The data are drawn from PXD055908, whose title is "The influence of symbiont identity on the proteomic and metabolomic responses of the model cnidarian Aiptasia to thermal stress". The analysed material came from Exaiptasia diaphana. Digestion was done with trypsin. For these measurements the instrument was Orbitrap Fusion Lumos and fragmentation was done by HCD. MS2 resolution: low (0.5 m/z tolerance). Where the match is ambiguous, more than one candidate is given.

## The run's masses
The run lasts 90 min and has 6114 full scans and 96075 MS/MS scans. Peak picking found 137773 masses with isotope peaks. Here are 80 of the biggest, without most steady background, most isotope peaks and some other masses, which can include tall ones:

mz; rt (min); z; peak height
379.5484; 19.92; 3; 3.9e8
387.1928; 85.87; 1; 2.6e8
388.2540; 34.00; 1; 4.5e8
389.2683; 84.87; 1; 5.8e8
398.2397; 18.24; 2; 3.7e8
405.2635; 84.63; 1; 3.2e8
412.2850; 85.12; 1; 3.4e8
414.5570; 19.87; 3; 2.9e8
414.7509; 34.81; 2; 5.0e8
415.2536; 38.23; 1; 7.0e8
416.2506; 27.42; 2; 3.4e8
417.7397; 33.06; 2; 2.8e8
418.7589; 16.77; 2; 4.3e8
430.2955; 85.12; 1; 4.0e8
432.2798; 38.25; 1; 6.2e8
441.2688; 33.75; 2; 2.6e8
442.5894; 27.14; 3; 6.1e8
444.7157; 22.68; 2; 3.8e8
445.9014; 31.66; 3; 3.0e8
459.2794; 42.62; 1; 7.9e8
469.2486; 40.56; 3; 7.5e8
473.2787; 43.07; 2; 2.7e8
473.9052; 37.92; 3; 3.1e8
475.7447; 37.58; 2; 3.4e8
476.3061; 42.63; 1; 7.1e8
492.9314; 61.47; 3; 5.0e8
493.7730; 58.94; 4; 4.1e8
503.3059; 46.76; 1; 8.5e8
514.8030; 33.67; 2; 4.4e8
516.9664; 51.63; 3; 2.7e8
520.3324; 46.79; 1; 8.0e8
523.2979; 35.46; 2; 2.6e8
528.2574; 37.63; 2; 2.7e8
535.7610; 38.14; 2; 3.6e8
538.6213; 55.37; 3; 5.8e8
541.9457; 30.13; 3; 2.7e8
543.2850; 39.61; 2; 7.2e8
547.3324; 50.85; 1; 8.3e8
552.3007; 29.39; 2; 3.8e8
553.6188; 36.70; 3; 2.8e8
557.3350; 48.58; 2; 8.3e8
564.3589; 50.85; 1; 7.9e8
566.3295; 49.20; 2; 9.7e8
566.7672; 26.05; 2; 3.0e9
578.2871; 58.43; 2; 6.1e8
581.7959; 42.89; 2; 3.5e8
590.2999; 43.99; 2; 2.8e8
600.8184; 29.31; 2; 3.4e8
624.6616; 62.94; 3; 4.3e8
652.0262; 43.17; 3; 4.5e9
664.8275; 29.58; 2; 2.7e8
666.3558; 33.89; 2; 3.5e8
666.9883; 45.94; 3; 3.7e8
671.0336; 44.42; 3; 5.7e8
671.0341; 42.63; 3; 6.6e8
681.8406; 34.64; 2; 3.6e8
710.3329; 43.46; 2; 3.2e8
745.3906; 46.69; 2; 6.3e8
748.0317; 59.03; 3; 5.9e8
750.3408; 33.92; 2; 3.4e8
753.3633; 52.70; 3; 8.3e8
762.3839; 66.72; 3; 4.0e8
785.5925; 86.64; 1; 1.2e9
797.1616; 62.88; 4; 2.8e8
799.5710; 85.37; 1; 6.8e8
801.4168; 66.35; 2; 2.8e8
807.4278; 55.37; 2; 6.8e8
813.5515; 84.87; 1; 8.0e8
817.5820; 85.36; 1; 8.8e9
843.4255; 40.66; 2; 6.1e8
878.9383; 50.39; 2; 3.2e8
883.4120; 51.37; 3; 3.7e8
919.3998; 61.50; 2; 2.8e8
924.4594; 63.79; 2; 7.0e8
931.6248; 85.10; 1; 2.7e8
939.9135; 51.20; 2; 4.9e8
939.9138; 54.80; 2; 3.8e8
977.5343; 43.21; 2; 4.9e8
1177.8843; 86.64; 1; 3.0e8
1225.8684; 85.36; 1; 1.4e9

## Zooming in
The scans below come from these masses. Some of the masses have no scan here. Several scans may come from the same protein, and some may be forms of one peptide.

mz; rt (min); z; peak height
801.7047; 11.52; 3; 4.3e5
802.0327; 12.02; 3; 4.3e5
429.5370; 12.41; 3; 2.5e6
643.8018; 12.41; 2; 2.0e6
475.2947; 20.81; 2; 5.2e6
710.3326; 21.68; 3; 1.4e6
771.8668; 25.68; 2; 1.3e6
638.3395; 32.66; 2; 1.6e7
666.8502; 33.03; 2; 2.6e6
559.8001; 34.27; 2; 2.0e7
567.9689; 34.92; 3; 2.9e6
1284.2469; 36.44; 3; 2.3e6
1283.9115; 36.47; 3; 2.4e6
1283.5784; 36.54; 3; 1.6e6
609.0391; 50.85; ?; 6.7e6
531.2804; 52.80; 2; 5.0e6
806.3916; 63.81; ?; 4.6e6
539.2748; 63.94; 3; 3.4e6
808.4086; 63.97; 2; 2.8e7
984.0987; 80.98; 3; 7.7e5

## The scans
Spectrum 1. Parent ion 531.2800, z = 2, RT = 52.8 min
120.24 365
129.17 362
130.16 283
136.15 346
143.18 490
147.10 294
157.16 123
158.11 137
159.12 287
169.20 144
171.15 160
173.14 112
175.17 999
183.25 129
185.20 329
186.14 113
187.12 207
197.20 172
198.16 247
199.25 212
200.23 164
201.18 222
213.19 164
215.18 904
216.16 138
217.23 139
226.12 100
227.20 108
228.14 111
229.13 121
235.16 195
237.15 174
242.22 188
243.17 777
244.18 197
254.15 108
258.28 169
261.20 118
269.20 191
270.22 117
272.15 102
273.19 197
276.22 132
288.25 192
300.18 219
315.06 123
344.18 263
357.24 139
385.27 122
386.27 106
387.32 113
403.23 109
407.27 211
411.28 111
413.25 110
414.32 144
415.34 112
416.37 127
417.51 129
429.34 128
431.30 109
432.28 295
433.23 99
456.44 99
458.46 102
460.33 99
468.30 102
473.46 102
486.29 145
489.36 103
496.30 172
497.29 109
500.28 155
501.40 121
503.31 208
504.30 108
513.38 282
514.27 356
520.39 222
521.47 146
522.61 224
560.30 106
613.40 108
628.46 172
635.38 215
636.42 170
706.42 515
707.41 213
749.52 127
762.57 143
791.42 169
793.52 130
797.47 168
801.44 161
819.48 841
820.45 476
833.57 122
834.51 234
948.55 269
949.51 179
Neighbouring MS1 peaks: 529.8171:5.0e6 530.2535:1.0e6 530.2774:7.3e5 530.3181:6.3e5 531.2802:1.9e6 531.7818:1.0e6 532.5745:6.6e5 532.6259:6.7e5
Labelled peaks:
y1 +K: 147.10
y2 +E: 276.22
y3 +M: 407.27
y4 +L: 520.39
y5 +D: 635.38
y6 +A: 706.42
y7 +I: 819.48
y8 +E: 948.55
b2 +LE: 243.17
y1-H2O: 129.17
y4-NH3: 503.31
y7-H2O: 801.44
a2: 215.18
parent-H2O++: 522.61
y6 isotope: 707.41
y7 isotope: 820.45
y8 isotope: 949.51
Best candidate: LEIADLMEK
Estimated probability: 99%
From: Arginine kinase (A0A913X8W0)

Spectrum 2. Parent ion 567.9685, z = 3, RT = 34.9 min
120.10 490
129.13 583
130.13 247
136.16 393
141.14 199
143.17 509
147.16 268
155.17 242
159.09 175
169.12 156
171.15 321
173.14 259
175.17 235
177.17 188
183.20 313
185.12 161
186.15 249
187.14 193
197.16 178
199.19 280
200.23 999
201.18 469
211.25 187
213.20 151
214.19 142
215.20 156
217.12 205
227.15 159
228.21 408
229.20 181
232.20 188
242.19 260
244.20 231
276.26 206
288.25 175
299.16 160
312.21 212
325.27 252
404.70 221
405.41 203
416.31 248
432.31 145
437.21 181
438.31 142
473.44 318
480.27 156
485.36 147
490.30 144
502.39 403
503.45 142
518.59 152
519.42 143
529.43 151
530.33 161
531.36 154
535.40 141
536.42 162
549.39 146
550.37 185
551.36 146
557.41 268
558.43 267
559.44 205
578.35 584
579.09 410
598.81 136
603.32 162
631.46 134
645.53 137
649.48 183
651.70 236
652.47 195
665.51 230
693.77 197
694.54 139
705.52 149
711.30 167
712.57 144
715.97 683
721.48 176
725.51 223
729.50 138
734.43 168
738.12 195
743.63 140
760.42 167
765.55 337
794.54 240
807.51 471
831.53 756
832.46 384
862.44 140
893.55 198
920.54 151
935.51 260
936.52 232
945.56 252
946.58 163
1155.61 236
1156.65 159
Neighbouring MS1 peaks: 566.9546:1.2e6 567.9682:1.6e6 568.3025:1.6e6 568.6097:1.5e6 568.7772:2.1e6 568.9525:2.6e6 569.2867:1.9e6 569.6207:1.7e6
Labelled peaks:
y1 +R: 175.17
y2 +T: 276.26
y7: 734.43
y8 +P: 831.53
y8++: 416.31
y9 +N: 945.56
y9++: 473.44
y11 +PL: 1155.61
y11++: 578.35
y14++ +ATF: 738.12
y15++ +I: 794.54
b2 +NI: 228.21
b3 +A: 299.16
b13++: 649.48
y5-NH3: 603.32
a2: 200.23
imm F: 120.10
y8 isotope: 832.46
y9 isotope: 946.58
y11 isotope: 1156.65
Best candidate: NIATFPLNPGGSKETR
Estimated probability: 99%
From: Arginine kinase (A0A913X8W0)

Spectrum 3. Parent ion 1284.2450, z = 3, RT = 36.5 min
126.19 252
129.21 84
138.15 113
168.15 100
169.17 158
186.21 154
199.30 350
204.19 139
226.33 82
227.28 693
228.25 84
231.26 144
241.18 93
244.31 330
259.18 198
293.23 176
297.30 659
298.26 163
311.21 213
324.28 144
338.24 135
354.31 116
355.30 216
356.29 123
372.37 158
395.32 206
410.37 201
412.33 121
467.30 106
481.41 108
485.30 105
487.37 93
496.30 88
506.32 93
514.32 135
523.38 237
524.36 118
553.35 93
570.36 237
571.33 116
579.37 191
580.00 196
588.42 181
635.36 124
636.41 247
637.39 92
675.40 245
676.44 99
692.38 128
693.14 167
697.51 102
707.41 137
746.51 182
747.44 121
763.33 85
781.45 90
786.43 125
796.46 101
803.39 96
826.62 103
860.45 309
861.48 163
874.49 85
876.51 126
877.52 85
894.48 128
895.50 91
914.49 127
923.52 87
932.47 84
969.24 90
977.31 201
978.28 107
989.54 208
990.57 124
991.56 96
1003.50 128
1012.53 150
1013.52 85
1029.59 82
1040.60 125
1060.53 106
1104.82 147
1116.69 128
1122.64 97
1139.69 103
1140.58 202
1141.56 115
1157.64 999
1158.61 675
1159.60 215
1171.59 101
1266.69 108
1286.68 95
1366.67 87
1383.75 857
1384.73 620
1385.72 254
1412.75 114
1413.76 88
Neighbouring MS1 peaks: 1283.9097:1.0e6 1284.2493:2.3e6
Labelled peaks:
y2 +PK: 244.31
y3 +Q: 372.37
y4 +D: 487.37
y5 +T: 588.42
y6 +S: 675.40
y7 +A: 746.51
y8 +N: 860.45
y9 +E: 989.54
y10 +A: 1060.53
y11 +P: 1157.64
y11++: 579.37
y12 +E: 1286.68
y13 +P: 1383.75
y13++: 692.38
y19++: 977.31
b2 +EE: 259.18
b4 +PE: 485.30
b7 +PAQ: 781.45
b8 +I: 894.48
y1-H2O: 129.21
y3-H2O: 354.31
y3-NH3: 355.30
y5-H2O: 570.36
y11-NH3: 1140.58
y13-NH3: 1366.67
b2-H2O: 241.18
b4-H2O: 467.30
b6-H2O: 635.36
b8-H2O: 876.51
b3-H2O or y6++: 338.24
y6 isotope: 676.44
y8 isotope: 861.48
b8 isotope: 895.50
y9 isotope: 990.57
y11-NH3 isotope: 1141.56
y11 isotope: 1158.61
y13 isotope: 1384.73
Best candidate: EEPEPAQIATDQSKQDEPAASNEPEPAENASTDQPK via the M+2 peak
Estimated probability: 95%
From: Arginine kinase (A0A913X8W0)

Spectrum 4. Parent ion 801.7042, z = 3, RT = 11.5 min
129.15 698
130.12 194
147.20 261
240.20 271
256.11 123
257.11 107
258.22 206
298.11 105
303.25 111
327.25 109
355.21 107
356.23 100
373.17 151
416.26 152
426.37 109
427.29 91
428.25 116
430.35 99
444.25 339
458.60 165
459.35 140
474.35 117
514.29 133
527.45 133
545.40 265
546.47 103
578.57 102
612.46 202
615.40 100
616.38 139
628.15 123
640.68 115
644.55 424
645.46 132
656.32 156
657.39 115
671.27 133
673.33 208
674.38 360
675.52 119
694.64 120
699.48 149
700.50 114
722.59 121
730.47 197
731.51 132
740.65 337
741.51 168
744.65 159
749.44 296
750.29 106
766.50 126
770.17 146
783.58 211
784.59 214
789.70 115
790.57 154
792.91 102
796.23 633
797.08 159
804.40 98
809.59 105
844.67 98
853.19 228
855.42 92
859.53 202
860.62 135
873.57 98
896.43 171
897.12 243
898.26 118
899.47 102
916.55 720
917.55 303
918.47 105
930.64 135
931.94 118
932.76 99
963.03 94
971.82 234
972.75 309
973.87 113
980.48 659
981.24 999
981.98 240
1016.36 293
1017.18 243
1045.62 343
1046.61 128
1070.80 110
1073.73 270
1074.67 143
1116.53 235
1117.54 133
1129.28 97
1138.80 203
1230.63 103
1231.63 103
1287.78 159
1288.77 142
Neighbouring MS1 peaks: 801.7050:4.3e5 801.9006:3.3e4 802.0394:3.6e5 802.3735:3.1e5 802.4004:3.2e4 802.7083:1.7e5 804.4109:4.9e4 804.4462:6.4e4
Labelled peaks:
y1 +K: 147.20
y3 +GV: 303.25
y5 +GN: 474.35
y6 +A: 545.40
y7 +E: 674.38
y9 +GK: 859.53
y10 +G: 916.55
y11 +E: 1045.62
y14 +GGQ: 1287.78
y14++: 644.55
y16++ +GD: 730.47
y18++ +SA: 809.59
y19++ +S: 853.19
y20++ +S: 896.43
y21++ +A: 931.94
y22++ +P: 980.48
y24++ +DA: 1073.73
b2 +KE: 258.22
b3 +D: 373.17
b4 +A: 444.25
b7 +PAS: 699.48
b12: 1116.53
b16++: 744.65
y1-H2O: 129.15
b2-H2O: 240.20
b3-H2O: 355.21
b9-H2O: 855.42
a4: 416.26
b25++ or y25-H2O++: 1129.28
y13 or b14: 1230.63
y6 isotope: 546.47
y7 isotope: 675.52
y9 isotope: 860.62
y10 isotope: 917.55
y11 isotope: 1046.61
b12 isotope: 1117.54
y14 isotope: 1288.77
Best candidate: KEDAPASSSAGDGGQEGGKEAGNGVK
Estimated probability: 99%
From: Arginine kinase (A0A913X8W0)

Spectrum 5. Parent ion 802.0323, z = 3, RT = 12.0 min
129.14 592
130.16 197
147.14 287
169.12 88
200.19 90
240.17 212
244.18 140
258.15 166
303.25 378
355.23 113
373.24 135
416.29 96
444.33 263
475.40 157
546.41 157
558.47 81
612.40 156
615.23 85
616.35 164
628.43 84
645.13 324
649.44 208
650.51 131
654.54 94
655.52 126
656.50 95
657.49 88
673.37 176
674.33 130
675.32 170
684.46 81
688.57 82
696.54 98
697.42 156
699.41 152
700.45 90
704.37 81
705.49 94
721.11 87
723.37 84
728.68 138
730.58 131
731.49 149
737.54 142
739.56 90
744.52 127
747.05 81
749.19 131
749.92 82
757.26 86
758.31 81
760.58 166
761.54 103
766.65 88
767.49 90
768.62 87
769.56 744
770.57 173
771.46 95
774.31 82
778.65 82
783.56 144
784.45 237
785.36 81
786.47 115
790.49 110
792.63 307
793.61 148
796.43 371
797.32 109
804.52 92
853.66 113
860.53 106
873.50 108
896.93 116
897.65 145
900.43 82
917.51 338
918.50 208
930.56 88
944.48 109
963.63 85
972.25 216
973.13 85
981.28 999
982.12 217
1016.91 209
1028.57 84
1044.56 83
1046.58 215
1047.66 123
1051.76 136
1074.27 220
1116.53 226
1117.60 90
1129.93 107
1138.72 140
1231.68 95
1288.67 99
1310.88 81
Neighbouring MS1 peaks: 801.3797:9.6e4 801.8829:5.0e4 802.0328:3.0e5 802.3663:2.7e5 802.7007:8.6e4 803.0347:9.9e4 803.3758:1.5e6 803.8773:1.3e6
Against scan 4, this peptide measures about 0.98 Da heavier. Recurring here: scan 4's b4, b7, b12, b16++, y1, y3, y19++ and y20++.
Labelled peaks:
y1 +K: 147.14
y3 +GV: 303.25
y5 +GN[Deamidated]: 475.40
y6 +A: 546.41
y7 +E: 675.32
y9 +GK: 860.53
y10 +G: 917.51
y11 +E: 1046.58
y13 +GQ: 1231.68
y14 +G: 1288.67
y14++: 645.13
y17++ +AGD: 766.65
y19++ +SS: 853.66
y20++ +S: 896.93
y22++ +PA: 981.28
y24++ +DA: 1074.27
y25++ +E: 1138.72
b2 +KE: 258.15
b3 +D: 373.24
b4 +A: 444.33
b6 +PA: 612.40
b7 +S: 699.41
b9 +SS: 873.50
b10 +A: 944.48
b12 +GD: 1116.53
b16++: 744.52
b23++: 1051.76
y1-H2O: 129.14
y11-H2O: 1028.57
b2-H2O: 240.17
b3-H2O: 355.23
b18-H2O++: 792.63
a4: 416.29
b8 or y8-NH3: 786.47
parent-H2O+++: 796.43
b7 isotope: 700.45
y10 isotope: 918.50
y11 isotope: 1047.66
b12 isotope: 1117.60
Best candidate: KEDAPASSSAGDGGQEGGKEAGN[Deamidated]GVK
Estimated probability: 98%
From: Arginine kinase (A0A913X8W0)

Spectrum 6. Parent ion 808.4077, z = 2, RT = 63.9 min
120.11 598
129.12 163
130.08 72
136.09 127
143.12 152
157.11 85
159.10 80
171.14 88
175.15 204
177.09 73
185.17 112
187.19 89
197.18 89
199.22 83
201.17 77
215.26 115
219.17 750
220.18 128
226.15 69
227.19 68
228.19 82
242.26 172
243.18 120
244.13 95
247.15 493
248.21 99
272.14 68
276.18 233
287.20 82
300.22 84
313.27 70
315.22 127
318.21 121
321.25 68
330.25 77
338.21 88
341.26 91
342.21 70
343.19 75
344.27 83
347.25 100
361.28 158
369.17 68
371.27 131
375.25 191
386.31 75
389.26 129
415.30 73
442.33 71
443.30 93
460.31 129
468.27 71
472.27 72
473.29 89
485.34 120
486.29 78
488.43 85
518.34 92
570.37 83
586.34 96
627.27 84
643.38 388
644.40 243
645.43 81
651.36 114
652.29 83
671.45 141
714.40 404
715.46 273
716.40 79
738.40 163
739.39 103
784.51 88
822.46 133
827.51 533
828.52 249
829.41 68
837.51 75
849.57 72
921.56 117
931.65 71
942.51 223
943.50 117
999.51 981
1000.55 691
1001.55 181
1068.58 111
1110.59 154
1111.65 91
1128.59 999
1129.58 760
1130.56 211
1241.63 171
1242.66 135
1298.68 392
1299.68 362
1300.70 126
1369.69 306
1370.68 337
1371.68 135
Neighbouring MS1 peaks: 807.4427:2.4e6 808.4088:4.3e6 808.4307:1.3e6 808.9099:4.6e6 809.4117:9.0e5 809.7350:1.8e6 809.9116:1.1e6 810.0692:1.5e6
Labelled peaks:
y1 +R: 175.15
y2 +Y: 338.21
y3 +F: 485.34
y4 +T: 586.34
y5 +G: 643.38
y6 +A: 714.40
y7 +L: 827.51
y8 +D: 942.51
y9 +G: 999.51
y10 +E: 1128.59
y11 +L: 1241.63
y12 +G: 1298.68
y13 +A: 1369.69
b2 +VF: 247.15
b3 +A: 318.21
b4 +G: 375.25
b5 +L: 488.43
y1-H2O: 157.11
y2-NH3: 321.25
y3-NH3: 468.27
y10-H2O: 1110.59
b3-H2O: 300.22
a2: 219.17
a4: 347.25
a5: 460.31
imm F: 120.11
imm Y: 136.09
y7 isotope: 828.52
y8 isotope: 943.50
y9 isotope: 1000.55
y10-H2O isotope: 1111.65
y10 isotope: 1129.58
y11 isotope: 1242.66
y12 isotope: 1299.68
Best candidate: VFAGLEGDLAGTFYR
Estimated probability: 99%
From: Arginine kinase (A0A913X8W0)

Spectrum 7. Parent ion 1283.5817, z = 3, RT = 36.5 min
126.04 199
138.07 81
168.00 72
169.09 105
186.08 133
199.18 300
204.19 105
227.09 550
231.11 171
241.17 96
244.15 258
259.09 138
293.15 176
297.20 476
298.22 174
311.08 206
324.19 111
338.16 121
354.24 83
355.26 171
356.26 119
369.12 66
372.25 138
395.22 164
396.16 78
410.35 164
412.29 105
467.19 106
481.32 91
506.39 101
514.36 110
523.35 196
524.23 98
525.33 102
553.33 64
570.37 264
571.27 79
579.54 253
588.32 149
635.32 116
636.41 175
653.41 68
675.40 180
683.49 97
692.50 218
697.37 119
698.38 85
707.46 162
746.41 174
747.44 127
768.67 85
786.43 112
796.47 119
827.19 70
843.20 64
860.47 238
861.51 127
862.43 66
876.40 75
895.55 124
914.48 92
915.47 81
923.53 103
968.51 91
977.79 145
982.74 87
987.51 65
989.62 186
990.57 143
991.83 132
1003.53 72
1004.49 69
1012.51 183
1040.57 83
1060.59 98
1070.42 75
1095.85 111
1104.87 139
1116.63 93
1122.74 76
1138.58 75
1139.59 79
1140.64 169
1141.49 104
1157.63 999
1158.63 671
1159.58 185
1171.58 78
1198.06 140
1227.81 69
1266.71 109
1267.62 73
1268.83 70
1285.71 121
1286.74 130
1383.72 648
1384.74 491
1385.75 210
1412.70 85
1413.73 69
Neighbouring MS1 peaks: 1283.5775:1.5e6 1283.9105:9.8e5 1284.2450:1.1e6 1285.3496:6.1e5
Labelled peaks:
y3 +QPK: 372.25
y5 +TD: 588.32
y6 +S: 675.40
y7 +A: 746.41
y8 +N: 860.47
y9 +E: 989.62
y10 +A: 1060.59
y11 +P: 1157.63
y11++: 579.54
y12 +E: 1286.74
y13 +P: 1383.72
y13++: 692.50
b2 +EE: 259.09
b6: 653.41
b15++: 827.19
y3-H2O: 354.24
y3-NH3: 355.26
y5-H2O: 570.37
y11-H2O: 1139.59
b2-H2O: 241.17
b4-H2O: 467.19
b6-H2O: 635.32
b8-H2O: 876.40
a2: 231.11
y2 or y4++: 244.15
b3-H2O or y6++: 338.16
y5-H2O isotope: 571.27
y8 isotope: 861.51
y9 isotope: 990.57
y11 isotope: 1158.63
y13 isotope: 1384.74
Best candidate: EEPEPAQIATDQSKQDEPAASNEPEPAENASTDQPK
Estimated probability: 90%
From: Arginine kinase (A0A913X8W0)

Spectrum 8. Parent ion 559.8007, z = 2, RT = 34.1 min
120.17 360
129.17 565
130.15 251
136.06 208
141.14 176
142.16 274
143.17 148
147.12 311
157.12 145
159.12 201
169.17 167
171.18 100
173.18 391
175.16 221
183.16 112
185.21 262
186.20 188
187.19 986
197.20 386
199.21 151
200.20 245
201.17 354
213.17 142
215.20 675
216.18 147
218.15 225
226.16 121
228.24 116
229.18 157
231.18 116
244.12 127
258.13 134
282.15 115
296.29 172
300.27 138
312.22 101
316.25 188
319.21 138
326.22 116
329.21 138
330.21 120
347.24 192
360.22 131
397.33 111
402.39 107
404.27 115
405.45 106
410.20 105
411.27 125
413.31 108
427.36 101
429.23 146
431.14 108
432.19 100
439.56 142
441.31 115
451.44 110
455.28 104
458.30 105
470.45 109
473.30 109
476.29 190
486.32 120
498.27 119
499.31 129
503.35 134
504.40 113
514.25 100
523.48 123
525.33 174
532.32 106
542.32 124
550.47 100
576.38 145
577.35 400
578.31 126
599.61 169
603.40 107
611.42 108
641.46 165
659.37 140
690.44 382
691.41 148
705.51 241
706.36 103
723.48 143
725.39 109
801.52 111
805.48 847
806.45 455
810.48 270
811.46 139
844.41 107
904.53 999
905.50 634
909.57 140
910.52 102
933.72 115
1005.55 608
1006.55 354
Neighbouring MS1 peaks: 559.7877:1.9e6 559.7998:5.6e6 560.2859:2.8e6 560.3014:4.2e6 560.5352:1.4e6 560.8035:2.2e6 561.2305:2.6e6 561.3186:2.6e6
Labelled peaks:
y1 +K: 147.12
y2 +A: 218.15
y3 +E: 347.24
y4 +E: 476.29
y5 +T: 577.35
y6 +L: 690.44
y7 +D: 805.48
y8 +V: 904.53
y9 +T: 1005.55
b2 +IT: 215.20
b4 +VD: 429.23
b5 +L: 542.32
y1-H2O: 129.17
y2-H2O: 200.20
y2-NH3: 201.17
y3-H2O: 329.21
y4-H2O: 458.30
b2-H2O: 197.20
b3-H2O: 296.29
b4-H2O: 411.27
a2: 187.19
y5 isotope: 578.31
y6 isotope: 691.41
y7 isotope: 806.45
y8 isotope: 905.50
y9 isotope: 1006.55
Best candidate: ITVDLTEEAK
Estimated probability: 99%
From: Arginine kinase (A0A913X8W0)

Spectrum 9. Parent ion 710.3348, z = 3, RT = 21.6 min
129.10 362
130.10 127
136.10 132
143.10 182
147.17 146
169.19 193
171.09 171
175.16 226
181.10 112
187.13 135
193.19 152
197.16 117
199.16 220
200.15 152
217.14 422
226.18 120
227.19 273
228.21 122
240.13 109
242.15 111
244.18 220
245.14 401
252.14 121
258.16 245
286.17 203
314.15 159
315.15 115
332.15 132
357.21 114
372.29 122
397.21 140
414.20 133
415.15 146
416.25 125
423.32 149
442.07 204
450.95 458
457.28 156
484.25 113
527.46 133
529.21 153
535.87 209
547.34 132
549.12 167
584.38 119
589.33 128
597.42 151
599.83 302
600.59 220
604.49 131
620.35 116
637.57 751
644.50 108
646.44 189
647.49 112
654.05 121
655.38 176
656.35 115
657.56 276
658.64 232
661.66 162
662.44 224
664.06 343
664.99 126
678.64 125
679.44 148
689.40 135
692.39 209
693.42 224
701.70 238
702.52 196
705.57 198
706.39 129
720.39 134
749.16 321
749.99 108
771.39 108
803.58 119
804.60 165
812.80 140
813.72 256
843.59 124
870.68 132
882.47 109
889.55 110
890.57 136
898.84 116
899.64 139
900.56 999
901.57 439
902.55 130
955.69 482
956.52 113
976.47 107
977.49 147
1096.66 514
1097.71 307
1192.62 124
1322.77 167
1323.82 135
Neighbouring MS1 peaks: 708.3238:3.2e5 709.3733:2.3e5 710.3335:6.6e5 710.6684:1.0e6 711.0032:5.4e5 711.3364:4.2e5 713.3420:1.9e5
Labelled peaks:
y1 +K: 147.17
y2 +P: 244.18
y3 +K: 372.29
y6 +TTD: 689.40
y7 +N: 803.58
y8 +P: 900.56
y8++: 450.95
y10 +PV: 1096.66
y10++: 549.12
y12 +PE: 1322.77
y13++ +S: 705.57
y15++ +DT: 813.72
y17++ +TA: 899.64
b2 +DE: 245.14
b3 +S: 332.15
b7: 720.39
b13++: 664.06
b15++ +NT: 771.39
y1-H2O: 129.10
y2-H2O: 226.18
y8-H2O: 882.47
b3-H2O: 314.15
b4-H2O: 415.15
a2: 217.14
y2-NH3 or b2-H2O: 227.19
y8 isotope: 901.57
y10 isotope: 1097.71
y12 isotope: 1323.82
Best candidate: DESTADTSPEPVPNTTDKPK
Estimated probability: 99%
From: Arginine kinase (A0A913X8W0)

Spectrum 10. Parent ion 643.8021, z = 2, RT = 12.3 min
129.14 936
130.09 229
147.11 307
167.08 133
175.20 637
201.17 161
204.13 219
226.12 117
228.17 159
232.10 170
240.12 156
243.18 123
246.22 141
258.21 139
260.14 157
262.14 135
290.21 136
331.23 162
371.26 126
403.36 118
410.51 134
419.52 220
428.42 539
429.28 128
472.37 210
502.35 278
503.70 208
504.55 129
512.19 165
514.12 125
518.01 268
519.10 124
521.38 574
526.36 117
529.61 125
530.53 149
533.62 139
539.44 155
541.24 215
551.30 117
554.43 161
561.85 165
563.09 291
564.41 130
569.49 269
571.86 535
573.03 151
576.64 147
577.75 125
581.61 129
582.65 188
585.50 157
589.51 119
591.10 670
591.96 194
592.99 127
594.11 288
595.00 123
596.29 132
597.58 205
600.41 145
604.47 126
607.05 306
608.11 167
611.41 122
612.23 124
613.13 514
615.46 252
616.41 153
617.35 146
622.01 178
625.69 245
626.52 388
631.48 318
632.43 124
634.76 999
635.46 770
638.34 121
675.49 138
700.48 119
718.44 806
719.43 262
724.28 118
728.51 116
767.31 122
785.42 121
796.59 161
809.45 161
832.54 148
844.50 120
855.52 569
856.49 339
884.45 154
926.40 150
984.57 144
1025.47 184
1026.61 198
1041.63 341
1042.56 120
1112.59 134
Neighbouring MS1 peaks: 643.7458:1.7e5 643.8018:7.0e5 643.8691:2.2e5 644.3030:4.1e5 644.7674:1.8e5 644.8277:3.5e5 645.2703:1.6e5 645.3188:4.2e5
Labelled peaks:
y1 +R: 175.20
y2 +D: 290.21
y3 +I: 403.36
y4 +V: 502.35
y5 +E: 631.48
y6 +S: 718.44
y7 +H: 855.52
y7++: 428.42
y8 +E: 984.57
y9 +G: 1041.63
y9++: 521.38
y10++ +T: 571.86
y11++ +S: 615.46
b3 +GST: 246.22
b8: 785.42
b9 +V: 884.45
b11 +ID: 1112.59
y6-H2O: 700.48
b3-H2O: 228.17
b6-H2O: 551.30
b7-H2O: 638.34
parent-H2O++: 634.76
y5 isotope: 632.43
y6 isotope: 719.43
y7 isotope: 856.49
y9 isotope: 1042.56
Best candidate: GSTGEHSEVIDR
Estimated probability: 99%
From: Arginine kinase (A0A913X8W0)

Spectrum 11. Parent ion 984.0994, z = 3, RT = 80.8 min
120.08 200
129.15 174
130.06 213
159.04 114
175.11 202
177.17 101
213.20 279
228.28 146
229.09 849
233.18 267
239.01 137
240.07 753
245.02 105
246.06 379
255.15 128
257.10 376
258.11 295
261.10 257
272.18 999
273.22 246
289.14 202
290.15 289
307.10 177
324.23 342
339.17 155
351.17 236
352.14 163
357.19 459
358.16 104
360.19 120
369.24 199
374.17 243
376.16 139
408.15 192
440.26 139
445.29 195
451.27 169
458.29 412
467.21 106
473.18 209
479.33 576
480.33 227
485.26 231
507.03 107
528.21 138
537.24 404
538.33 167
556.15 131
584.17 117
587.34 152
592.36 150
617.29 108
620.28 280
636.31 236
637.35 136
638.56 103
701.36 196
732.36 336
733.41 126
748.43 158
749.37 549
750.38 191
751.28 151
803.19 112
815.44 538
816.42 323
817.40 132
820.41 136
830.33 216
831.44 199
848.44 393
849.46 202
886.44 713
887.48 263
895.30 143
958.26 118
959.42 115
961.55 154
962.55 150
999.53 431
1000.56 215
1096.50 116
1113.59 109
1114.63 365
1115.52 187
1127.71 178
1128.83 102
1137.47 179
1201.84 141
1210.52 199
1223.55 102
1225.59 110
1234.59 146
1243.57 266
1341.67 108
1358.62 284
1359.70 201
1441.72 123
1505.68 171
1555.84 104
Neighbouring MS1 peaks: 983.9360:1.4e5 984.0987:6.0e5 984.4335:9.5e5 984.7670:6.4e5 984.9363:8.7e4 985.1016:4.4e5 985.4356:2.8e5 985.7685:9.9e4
Labelled peaks:
y1 +R: 175.11
y2 +P: 272.18
y3 +W: 458.29
y4 +E: 587.34
y5 +N: 701.36
y5++: 351.17
y6 +N: 815.44
y7 +A: 886.44
y8 +L: 999.53
y9 +D: 1114.63
y10 +E: 1243.57
y11 +D: 1358.62
y12 +M[Oxidation]: 1505.68
y18++: 1127.71
b2 +[Acetyl]-GE: 229.09
b3 +Q: 357.19
b4 +Q: 485.26
b8++: 479.33
y2-NH3: 255.15
y3-H2O: 440.26
y9-H2O: 1096.50
y10-H2O: 1225.59
b3-H2O: 339.17
b4-H2O: 467.21
imm F: 120.08
imm W: 159.04
b3 isotope: 358.16
y6 isotope: 816.42
y7 isotope: 887.48
y8 isotope: 1000.56
y9 isotope: 1115.52
y11 isotope: 1359.70
Best candidate: [Acetyl]-GEQQPDPYFEVIM[Oxidation]DEDLANNEWPR
Estimated probability: 99%
From: Arginine kinase (A0A913X8W0)

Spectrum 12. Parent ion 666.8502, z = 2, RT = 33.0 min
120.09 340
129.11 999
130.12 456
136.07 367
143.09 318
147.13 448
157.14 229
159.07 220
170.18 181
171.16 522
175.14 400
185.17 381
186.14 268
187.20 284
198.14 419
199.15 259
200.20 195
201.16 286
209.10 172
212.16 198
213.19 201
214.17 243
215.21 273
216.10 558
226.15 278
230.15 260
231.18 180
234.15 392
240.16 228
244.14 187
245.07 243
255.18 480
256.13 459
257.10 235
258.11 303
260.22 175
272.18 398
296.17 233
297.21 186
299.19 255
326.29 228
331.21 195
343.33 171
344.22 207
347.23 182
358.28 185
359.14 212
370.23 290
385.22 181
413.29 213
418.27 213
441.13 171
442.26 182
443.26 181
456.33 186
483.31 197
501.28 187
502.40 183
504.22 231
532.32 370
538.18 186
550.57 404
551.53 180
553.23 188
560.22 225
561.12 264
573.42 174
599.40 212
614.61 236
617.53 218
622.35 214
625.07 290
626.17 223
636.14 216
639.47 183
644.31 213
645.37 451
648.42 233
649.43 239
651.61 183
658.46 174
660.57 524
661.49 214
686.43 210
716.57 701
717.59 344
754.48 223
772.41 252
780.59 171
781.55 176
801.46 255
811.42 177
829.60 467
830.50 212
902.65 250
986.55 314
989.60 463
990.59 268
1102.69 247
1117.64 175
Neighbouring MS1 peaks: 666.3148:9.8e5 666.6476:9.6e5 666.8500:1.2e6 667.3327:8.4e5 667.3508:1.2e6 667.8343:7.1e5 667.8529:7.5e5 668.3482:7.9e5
Labelled peaks:
y1 +K: 147.13
y2 +S: 234.15
y3 +I: 347.23
y4 +A: 418.27
y5 +N: 532.32
y6 +I: 645.37
y7 +A: 716.57
y8 +I: 829.60
y9 +C[Carbamidomethyl]: 989.60
y10 +Q: 1117.64
b2 +[Carbamidomethyl]-GT: 216.10
b3 +Q: 344.22
b4 +C[Carbamidomethyl]: 504.22
b7 +IAI: 801.46
b9 +NA: 986.55
y1-H2O: 129.11
b2-H2O: 198.14
y7 isotope: 717.59
y8 isotope: 830.50
y9 isotope: 990.59
Best candidate: [Carbamidomethyl]-GTQC[Carbamidomethyl]IAINAISK
Estimated probability: 75%
Alternative assignments: another sequence or form (confidence 25%)
From: Arginine kinase (A0A913X8W0), if the peptide is right

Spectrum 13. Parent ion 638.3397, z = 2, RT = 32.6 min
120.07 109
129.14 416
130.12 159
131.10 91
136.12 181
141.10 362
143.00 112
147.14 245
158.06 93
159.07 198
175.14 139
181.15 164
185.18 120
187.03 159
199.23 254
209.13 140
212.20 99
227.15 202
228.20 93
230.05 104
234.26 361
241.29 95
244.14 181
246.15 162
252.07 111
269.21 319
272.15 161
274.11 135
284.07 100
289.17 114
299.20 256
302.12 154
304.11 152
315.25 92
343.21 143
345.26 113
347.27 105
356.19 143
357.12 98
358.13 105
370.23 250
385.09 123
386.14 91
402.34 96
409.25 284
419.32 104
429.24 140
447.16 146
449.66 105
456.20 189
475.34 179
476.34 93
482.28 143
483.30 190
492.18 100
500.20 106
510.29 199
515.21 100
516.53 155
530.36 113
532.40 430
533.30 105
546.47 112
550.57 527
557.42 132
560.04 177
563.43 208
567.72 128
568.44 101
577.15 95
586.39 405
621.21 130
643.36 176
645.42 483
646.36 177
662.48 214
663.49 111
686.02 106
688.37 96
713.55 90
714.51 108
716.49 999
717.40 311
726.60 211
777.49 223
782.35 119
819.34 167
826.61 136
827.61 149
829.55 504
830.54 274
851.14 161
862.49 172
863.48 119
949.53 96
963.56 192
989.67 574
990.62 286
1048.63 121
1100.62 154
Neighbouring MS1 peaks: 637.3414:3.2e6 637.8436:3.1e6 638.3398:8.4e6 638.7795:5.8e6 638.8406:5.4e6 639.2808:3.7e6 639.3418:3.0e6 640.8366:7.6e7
Labelled peaks:
y1 +K: 147.14
y2 +S: 234.26
y3 +I: 347.27
y5 +NA: 532.40
y6 +I: 645.42
y7 +A: 716.49
y8 +I: 829.55
y9 +C[Carbamidomethyl]: 989.67
b2 +GT: 159.07
b4 +QC[Carbamidomethyl]: 447.16
y1-H2O: 129.14
y10-NH3: 1100.62
b2-H2O: 141.10
b3-H2O: 269.21
b4-H2O: 429.24
y5 isotope: 533.30
y6 isotope: 646.36
y7 isotope: 717.40
y8 isotope: 830.54
y9 isotope: 990.62
Best candidate: GTQC[Carbamidomethyl]IAINAISK
Estimated probability: 99%
From: Arginine kinase (A0A913X8W0)

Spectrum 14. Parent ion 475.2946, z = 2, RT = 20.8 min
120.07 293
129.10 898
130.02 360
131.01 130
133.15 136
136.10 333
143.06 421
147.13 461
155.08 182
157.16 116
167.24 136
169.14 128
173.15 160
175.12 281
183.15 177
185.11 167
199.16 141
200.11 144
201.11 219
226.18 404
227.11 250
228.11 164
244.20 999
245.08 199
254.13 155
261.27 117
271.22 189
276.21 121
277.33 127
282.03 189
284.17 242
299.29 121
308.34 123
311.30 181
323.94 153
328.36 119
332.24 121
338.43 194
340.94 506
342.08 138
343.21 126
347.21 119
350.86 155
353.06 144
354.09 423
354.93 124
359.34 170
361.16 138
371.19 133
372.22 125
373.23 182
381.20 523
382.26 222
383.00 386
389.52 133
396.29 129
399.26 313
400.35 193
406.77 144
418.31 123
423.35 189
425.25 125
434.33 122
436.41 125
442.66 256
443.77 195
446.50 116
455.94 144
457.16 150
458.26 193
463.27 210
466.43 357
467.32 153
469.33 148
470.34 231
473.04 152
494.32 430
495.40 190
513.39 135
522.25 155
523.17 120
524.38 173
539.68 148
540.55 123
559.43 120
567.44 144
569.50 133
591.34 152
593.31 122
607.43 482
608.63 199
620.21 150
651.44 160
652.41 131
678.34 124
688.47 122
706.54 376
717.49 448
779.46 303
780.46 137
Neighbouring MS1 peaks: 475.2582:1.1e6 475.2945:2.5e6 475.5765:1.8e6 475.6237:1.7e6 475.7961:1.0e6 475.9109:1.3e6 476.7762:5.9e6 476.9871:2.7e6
Labelled peaks:
y1 +K: 147.13
y5: 569.50
y6 +H: 706.54
b4: 381.20
b5 +I: 494.32
b6 +L: 607.43
y1-H2O: 129.10
b3-H2O or y2-H2O: 226.18
y2 or b3: 244.20
y6++ or b7++: 354.09
parent-H2O++: 466.43
b5 isotope: 495.40
Best candidate: GSVHILVPK
Estimated probability: 99%
From: Arginine kinase (A0A913X8W0)

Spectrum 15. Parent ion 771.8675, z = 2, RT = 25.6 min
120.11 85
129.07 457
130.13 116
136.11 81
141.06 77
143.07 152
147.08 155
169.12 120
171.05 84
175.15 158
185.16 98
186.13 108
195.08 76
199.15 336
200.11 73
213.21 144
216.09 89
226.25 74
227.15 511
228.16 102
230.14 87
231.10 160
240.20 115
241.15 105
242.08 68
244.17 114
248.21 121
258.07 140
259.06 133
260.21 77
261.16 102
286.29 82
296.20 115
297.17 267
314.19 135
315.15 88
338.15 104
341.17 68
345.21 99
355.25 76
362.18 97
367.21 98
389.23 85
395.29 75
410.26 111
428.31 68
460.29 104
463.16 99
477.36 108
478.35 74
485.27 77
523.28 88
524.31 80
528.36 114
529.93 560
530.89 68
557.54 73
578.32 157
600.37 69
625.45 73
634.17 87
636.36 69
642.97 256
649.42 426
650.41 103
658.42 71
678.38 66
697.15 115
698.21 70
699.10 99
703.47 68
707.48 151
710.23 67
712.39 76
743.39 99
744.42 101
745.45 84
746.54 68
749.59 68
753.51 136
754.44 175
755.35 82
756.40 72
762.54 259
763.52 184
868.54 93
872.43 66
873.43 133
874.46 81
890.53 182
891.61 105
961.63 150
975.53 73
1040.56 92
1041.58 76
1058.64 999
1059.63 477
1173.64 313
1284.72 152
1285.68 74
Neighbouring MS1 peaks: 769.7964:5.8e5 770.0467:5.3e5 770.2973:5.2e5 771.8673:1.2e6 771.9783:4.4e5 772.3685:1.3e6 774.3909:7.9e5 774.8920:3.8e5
Labelled peaks:
y1 +K: 147.08
y3 +QS: 362.18
y4 +D: 477.36
y5 +T: 578.32
y6 +A: 649.42
y7 +I: 762.54
y8 +Q: 890.53
y9 +A: 961.63
y10 +P: 1058.64
y10++: 529.93
y12 +PE: 1284.72
y12++: 642.97
y13++ +E: 707.48
b4: 485.27
y1-H2O: 129.07
y3-NH3: 345.21
y4-NH3: 460.29
y7-H2O: 744.42
y8-H2O: 872.43
b3-H2O: 338.15
b6-NH3: 636.36
a2: 231.10
a6: 625.45
y6 isotope: 650.41
y8 isotope: 891.61
y10 isotope: 1059.63
y12 isotope: 1285.68
Best candidate: EEPEPAQIATDQSK
Estimated probability: 99%
From: Arginine kinase (A0A913X8W0)

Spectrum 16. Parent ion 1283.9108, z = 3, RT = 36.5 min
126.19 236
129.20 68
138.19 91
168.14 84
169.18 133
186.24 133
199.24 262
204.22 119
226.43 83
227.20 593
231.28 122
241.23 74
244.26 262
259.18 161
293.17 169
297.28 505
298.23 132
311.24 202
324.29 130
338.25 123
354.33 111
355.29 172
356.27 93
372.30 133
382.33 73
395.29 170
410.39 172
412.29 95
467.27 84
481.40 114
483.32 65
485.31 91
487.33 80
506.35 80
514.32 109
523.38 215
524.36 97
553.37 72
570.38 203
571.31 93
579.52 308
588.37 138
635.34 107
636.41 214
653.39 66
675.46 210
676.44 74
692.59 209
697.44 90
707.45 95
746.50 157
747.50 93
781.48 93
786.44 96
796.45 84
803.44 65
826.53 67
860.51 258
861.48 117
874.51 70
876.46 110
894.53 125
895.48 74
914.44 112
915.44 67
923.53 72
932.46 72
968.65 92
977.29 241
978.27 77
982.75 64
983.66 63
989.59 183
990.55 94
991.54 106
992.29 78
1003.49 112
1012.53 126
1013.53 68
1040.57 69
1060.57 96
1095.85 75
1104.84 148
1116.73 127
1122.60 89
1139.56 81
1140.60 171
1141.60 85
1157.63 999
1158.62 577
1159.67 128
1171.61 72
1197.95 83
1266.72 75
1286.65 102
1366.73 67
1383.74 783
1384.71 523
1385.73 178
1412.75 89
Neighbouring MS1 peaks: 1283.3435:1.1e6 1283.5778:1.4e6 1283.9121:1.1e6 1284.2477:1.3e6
Labelled peaks:
y2 +PK: 244.26
y3 +Q: 372.30
y4 +D: 487.33
y5 +T: 588.37
y6 +S: 675.46
y7 +A: 746.50
y8 +N: 860.51
y9 +E: 989.59
y10 +A: 1060.57
y11 +P: 1157.63
y11++: 579.52
y12 +E: 1286.65
y13 +P: 1383.74
y13++: 692.59
y19++: 977.29
y32+++: 1122.60
y34+++ +PE: 1197.95
b2 +EE: 259.18
b4 +PE: 485.31
b6 +PA: 653.39
b7 +Q: 781.48
b8 +I: 894.53
b9++ +A: 483.32
y1-H2O: 129.20
y2-NH3: 227.20
y3-H2O: 354.33
y3-NH3: 355.29
y5-H2O: 570.38
y11-NH3: 1140.60
y13-NH3: 1366.73
b2-H2O: 241.23
b4-H2O: 467.27
b6-H2O: 635.34
b8-H2O: 876.46
a2: 231.28
b3-H2O or y6++: 338.25
y6 isotope: 676.44
y7 isotope: 747.50
y8 isotope: 861.48
b8 isotope: 895.48
y9 isotope: 990.55
y11-NH3 isotope: 1141.60
y11 isotope: 1158.62
y13 isotope: 1384.71
Best candidate: EEPEPAQIATDQSKQDEPAASNEPEPAENASTDQPK via the M+1 peak
Estimated probability: 95%
From: Arginine kinase (A0A913X8W0)

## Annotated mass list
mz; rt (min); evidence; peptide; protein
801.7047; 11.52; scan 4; KEDAPASSSAGDGGQEGGKEAGNGVK; Arginine kinase (A0A913X8W0)
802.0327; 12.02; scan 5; KEDAPASSSAGDGGQEGGKEAGN[Deamidated]GVK; Arginine kinase (A0A913X8W0)
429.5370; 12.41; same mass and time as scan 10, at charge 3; GSTGEHSEVIDR; Arginine kinase (A0A913X8W0)
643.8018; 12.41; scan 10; GSTGEHSEVIDR; Arginine kinase (A0A913X8W0)
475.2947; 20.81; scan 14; GSVHILVPK; Arginine kinase (A0A913X8W0)
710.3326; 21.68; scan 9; DESTADTSPEPVPNTTDKPK; Arginine kinase (A0A913X8W0)
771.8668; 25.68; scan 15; EEPEPAQIATDQSK; Arginine kinase (A0A913X8W0)
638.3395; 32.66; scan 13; GTQC[Carbamidomethyl]IAINAISK; Arginine kinase (A0A913X8W0)
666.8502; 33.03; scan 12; [Carbamidomethyl]-GTQC[Carbamidomethyl]IAINAISK (uncertain); Arginine kinase (A0A913X8W0), if the peptide is right
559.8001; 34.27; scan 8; ITVDLTEEAK; Arginine kinase (A0A913X8W0)
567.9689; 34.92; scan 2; NIATFPLNPGGSKETR; Arginine kinase (A0A913X8W0)
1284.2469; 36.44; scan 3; EEPEPAQIATDQSKQDEPAASNEPEPAENASTDQPK via the M+2 peak; Arginine kinase (A0A913X8W0)
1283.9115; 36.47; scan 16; EEPEPAQIATDQSKQDEPAASNEPEPAENASTDQPK via the M+1 peak; Arginine kinase (A0A913X8W0)
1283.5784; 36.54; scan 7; EEPEPAQIATDQSKQDEPAASNEPEPAENASTDQPK; Arginine kinase (A0A913X8W0)
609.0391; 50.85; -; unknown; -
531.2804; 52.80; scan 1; LEIADLMEK; Arginine kinase (A0A913X8W0)
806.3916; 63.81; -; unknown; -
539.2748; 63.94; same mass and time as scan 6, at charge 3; VFAGLEGDLAGTFYR; Arginine kinase (A0A913X8W0)
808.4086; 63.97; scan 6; VFAGLEGDLAGTFYR; Arginine kinase (A0A913X8W0)
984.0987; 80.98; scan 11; [Acetyl]-GEQQPDPYFEVIM[Oxidation]DEDLANNEWPR; Arginine kinase (A0A913X8W0)

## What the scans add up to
- Scans 1, 2, 3, 4, 5, 6, 7, 8, 9, 10, 11, 13, 14, 15 and 16: 12 peptides of Arginine kinase (A0A913X8W0). These scans cover residues 2-25, 34-45, 123-132, 145-184, 304-312, 335-346, 391-446 and 488-513 of its 520 residues. Scan 12 may belong here too.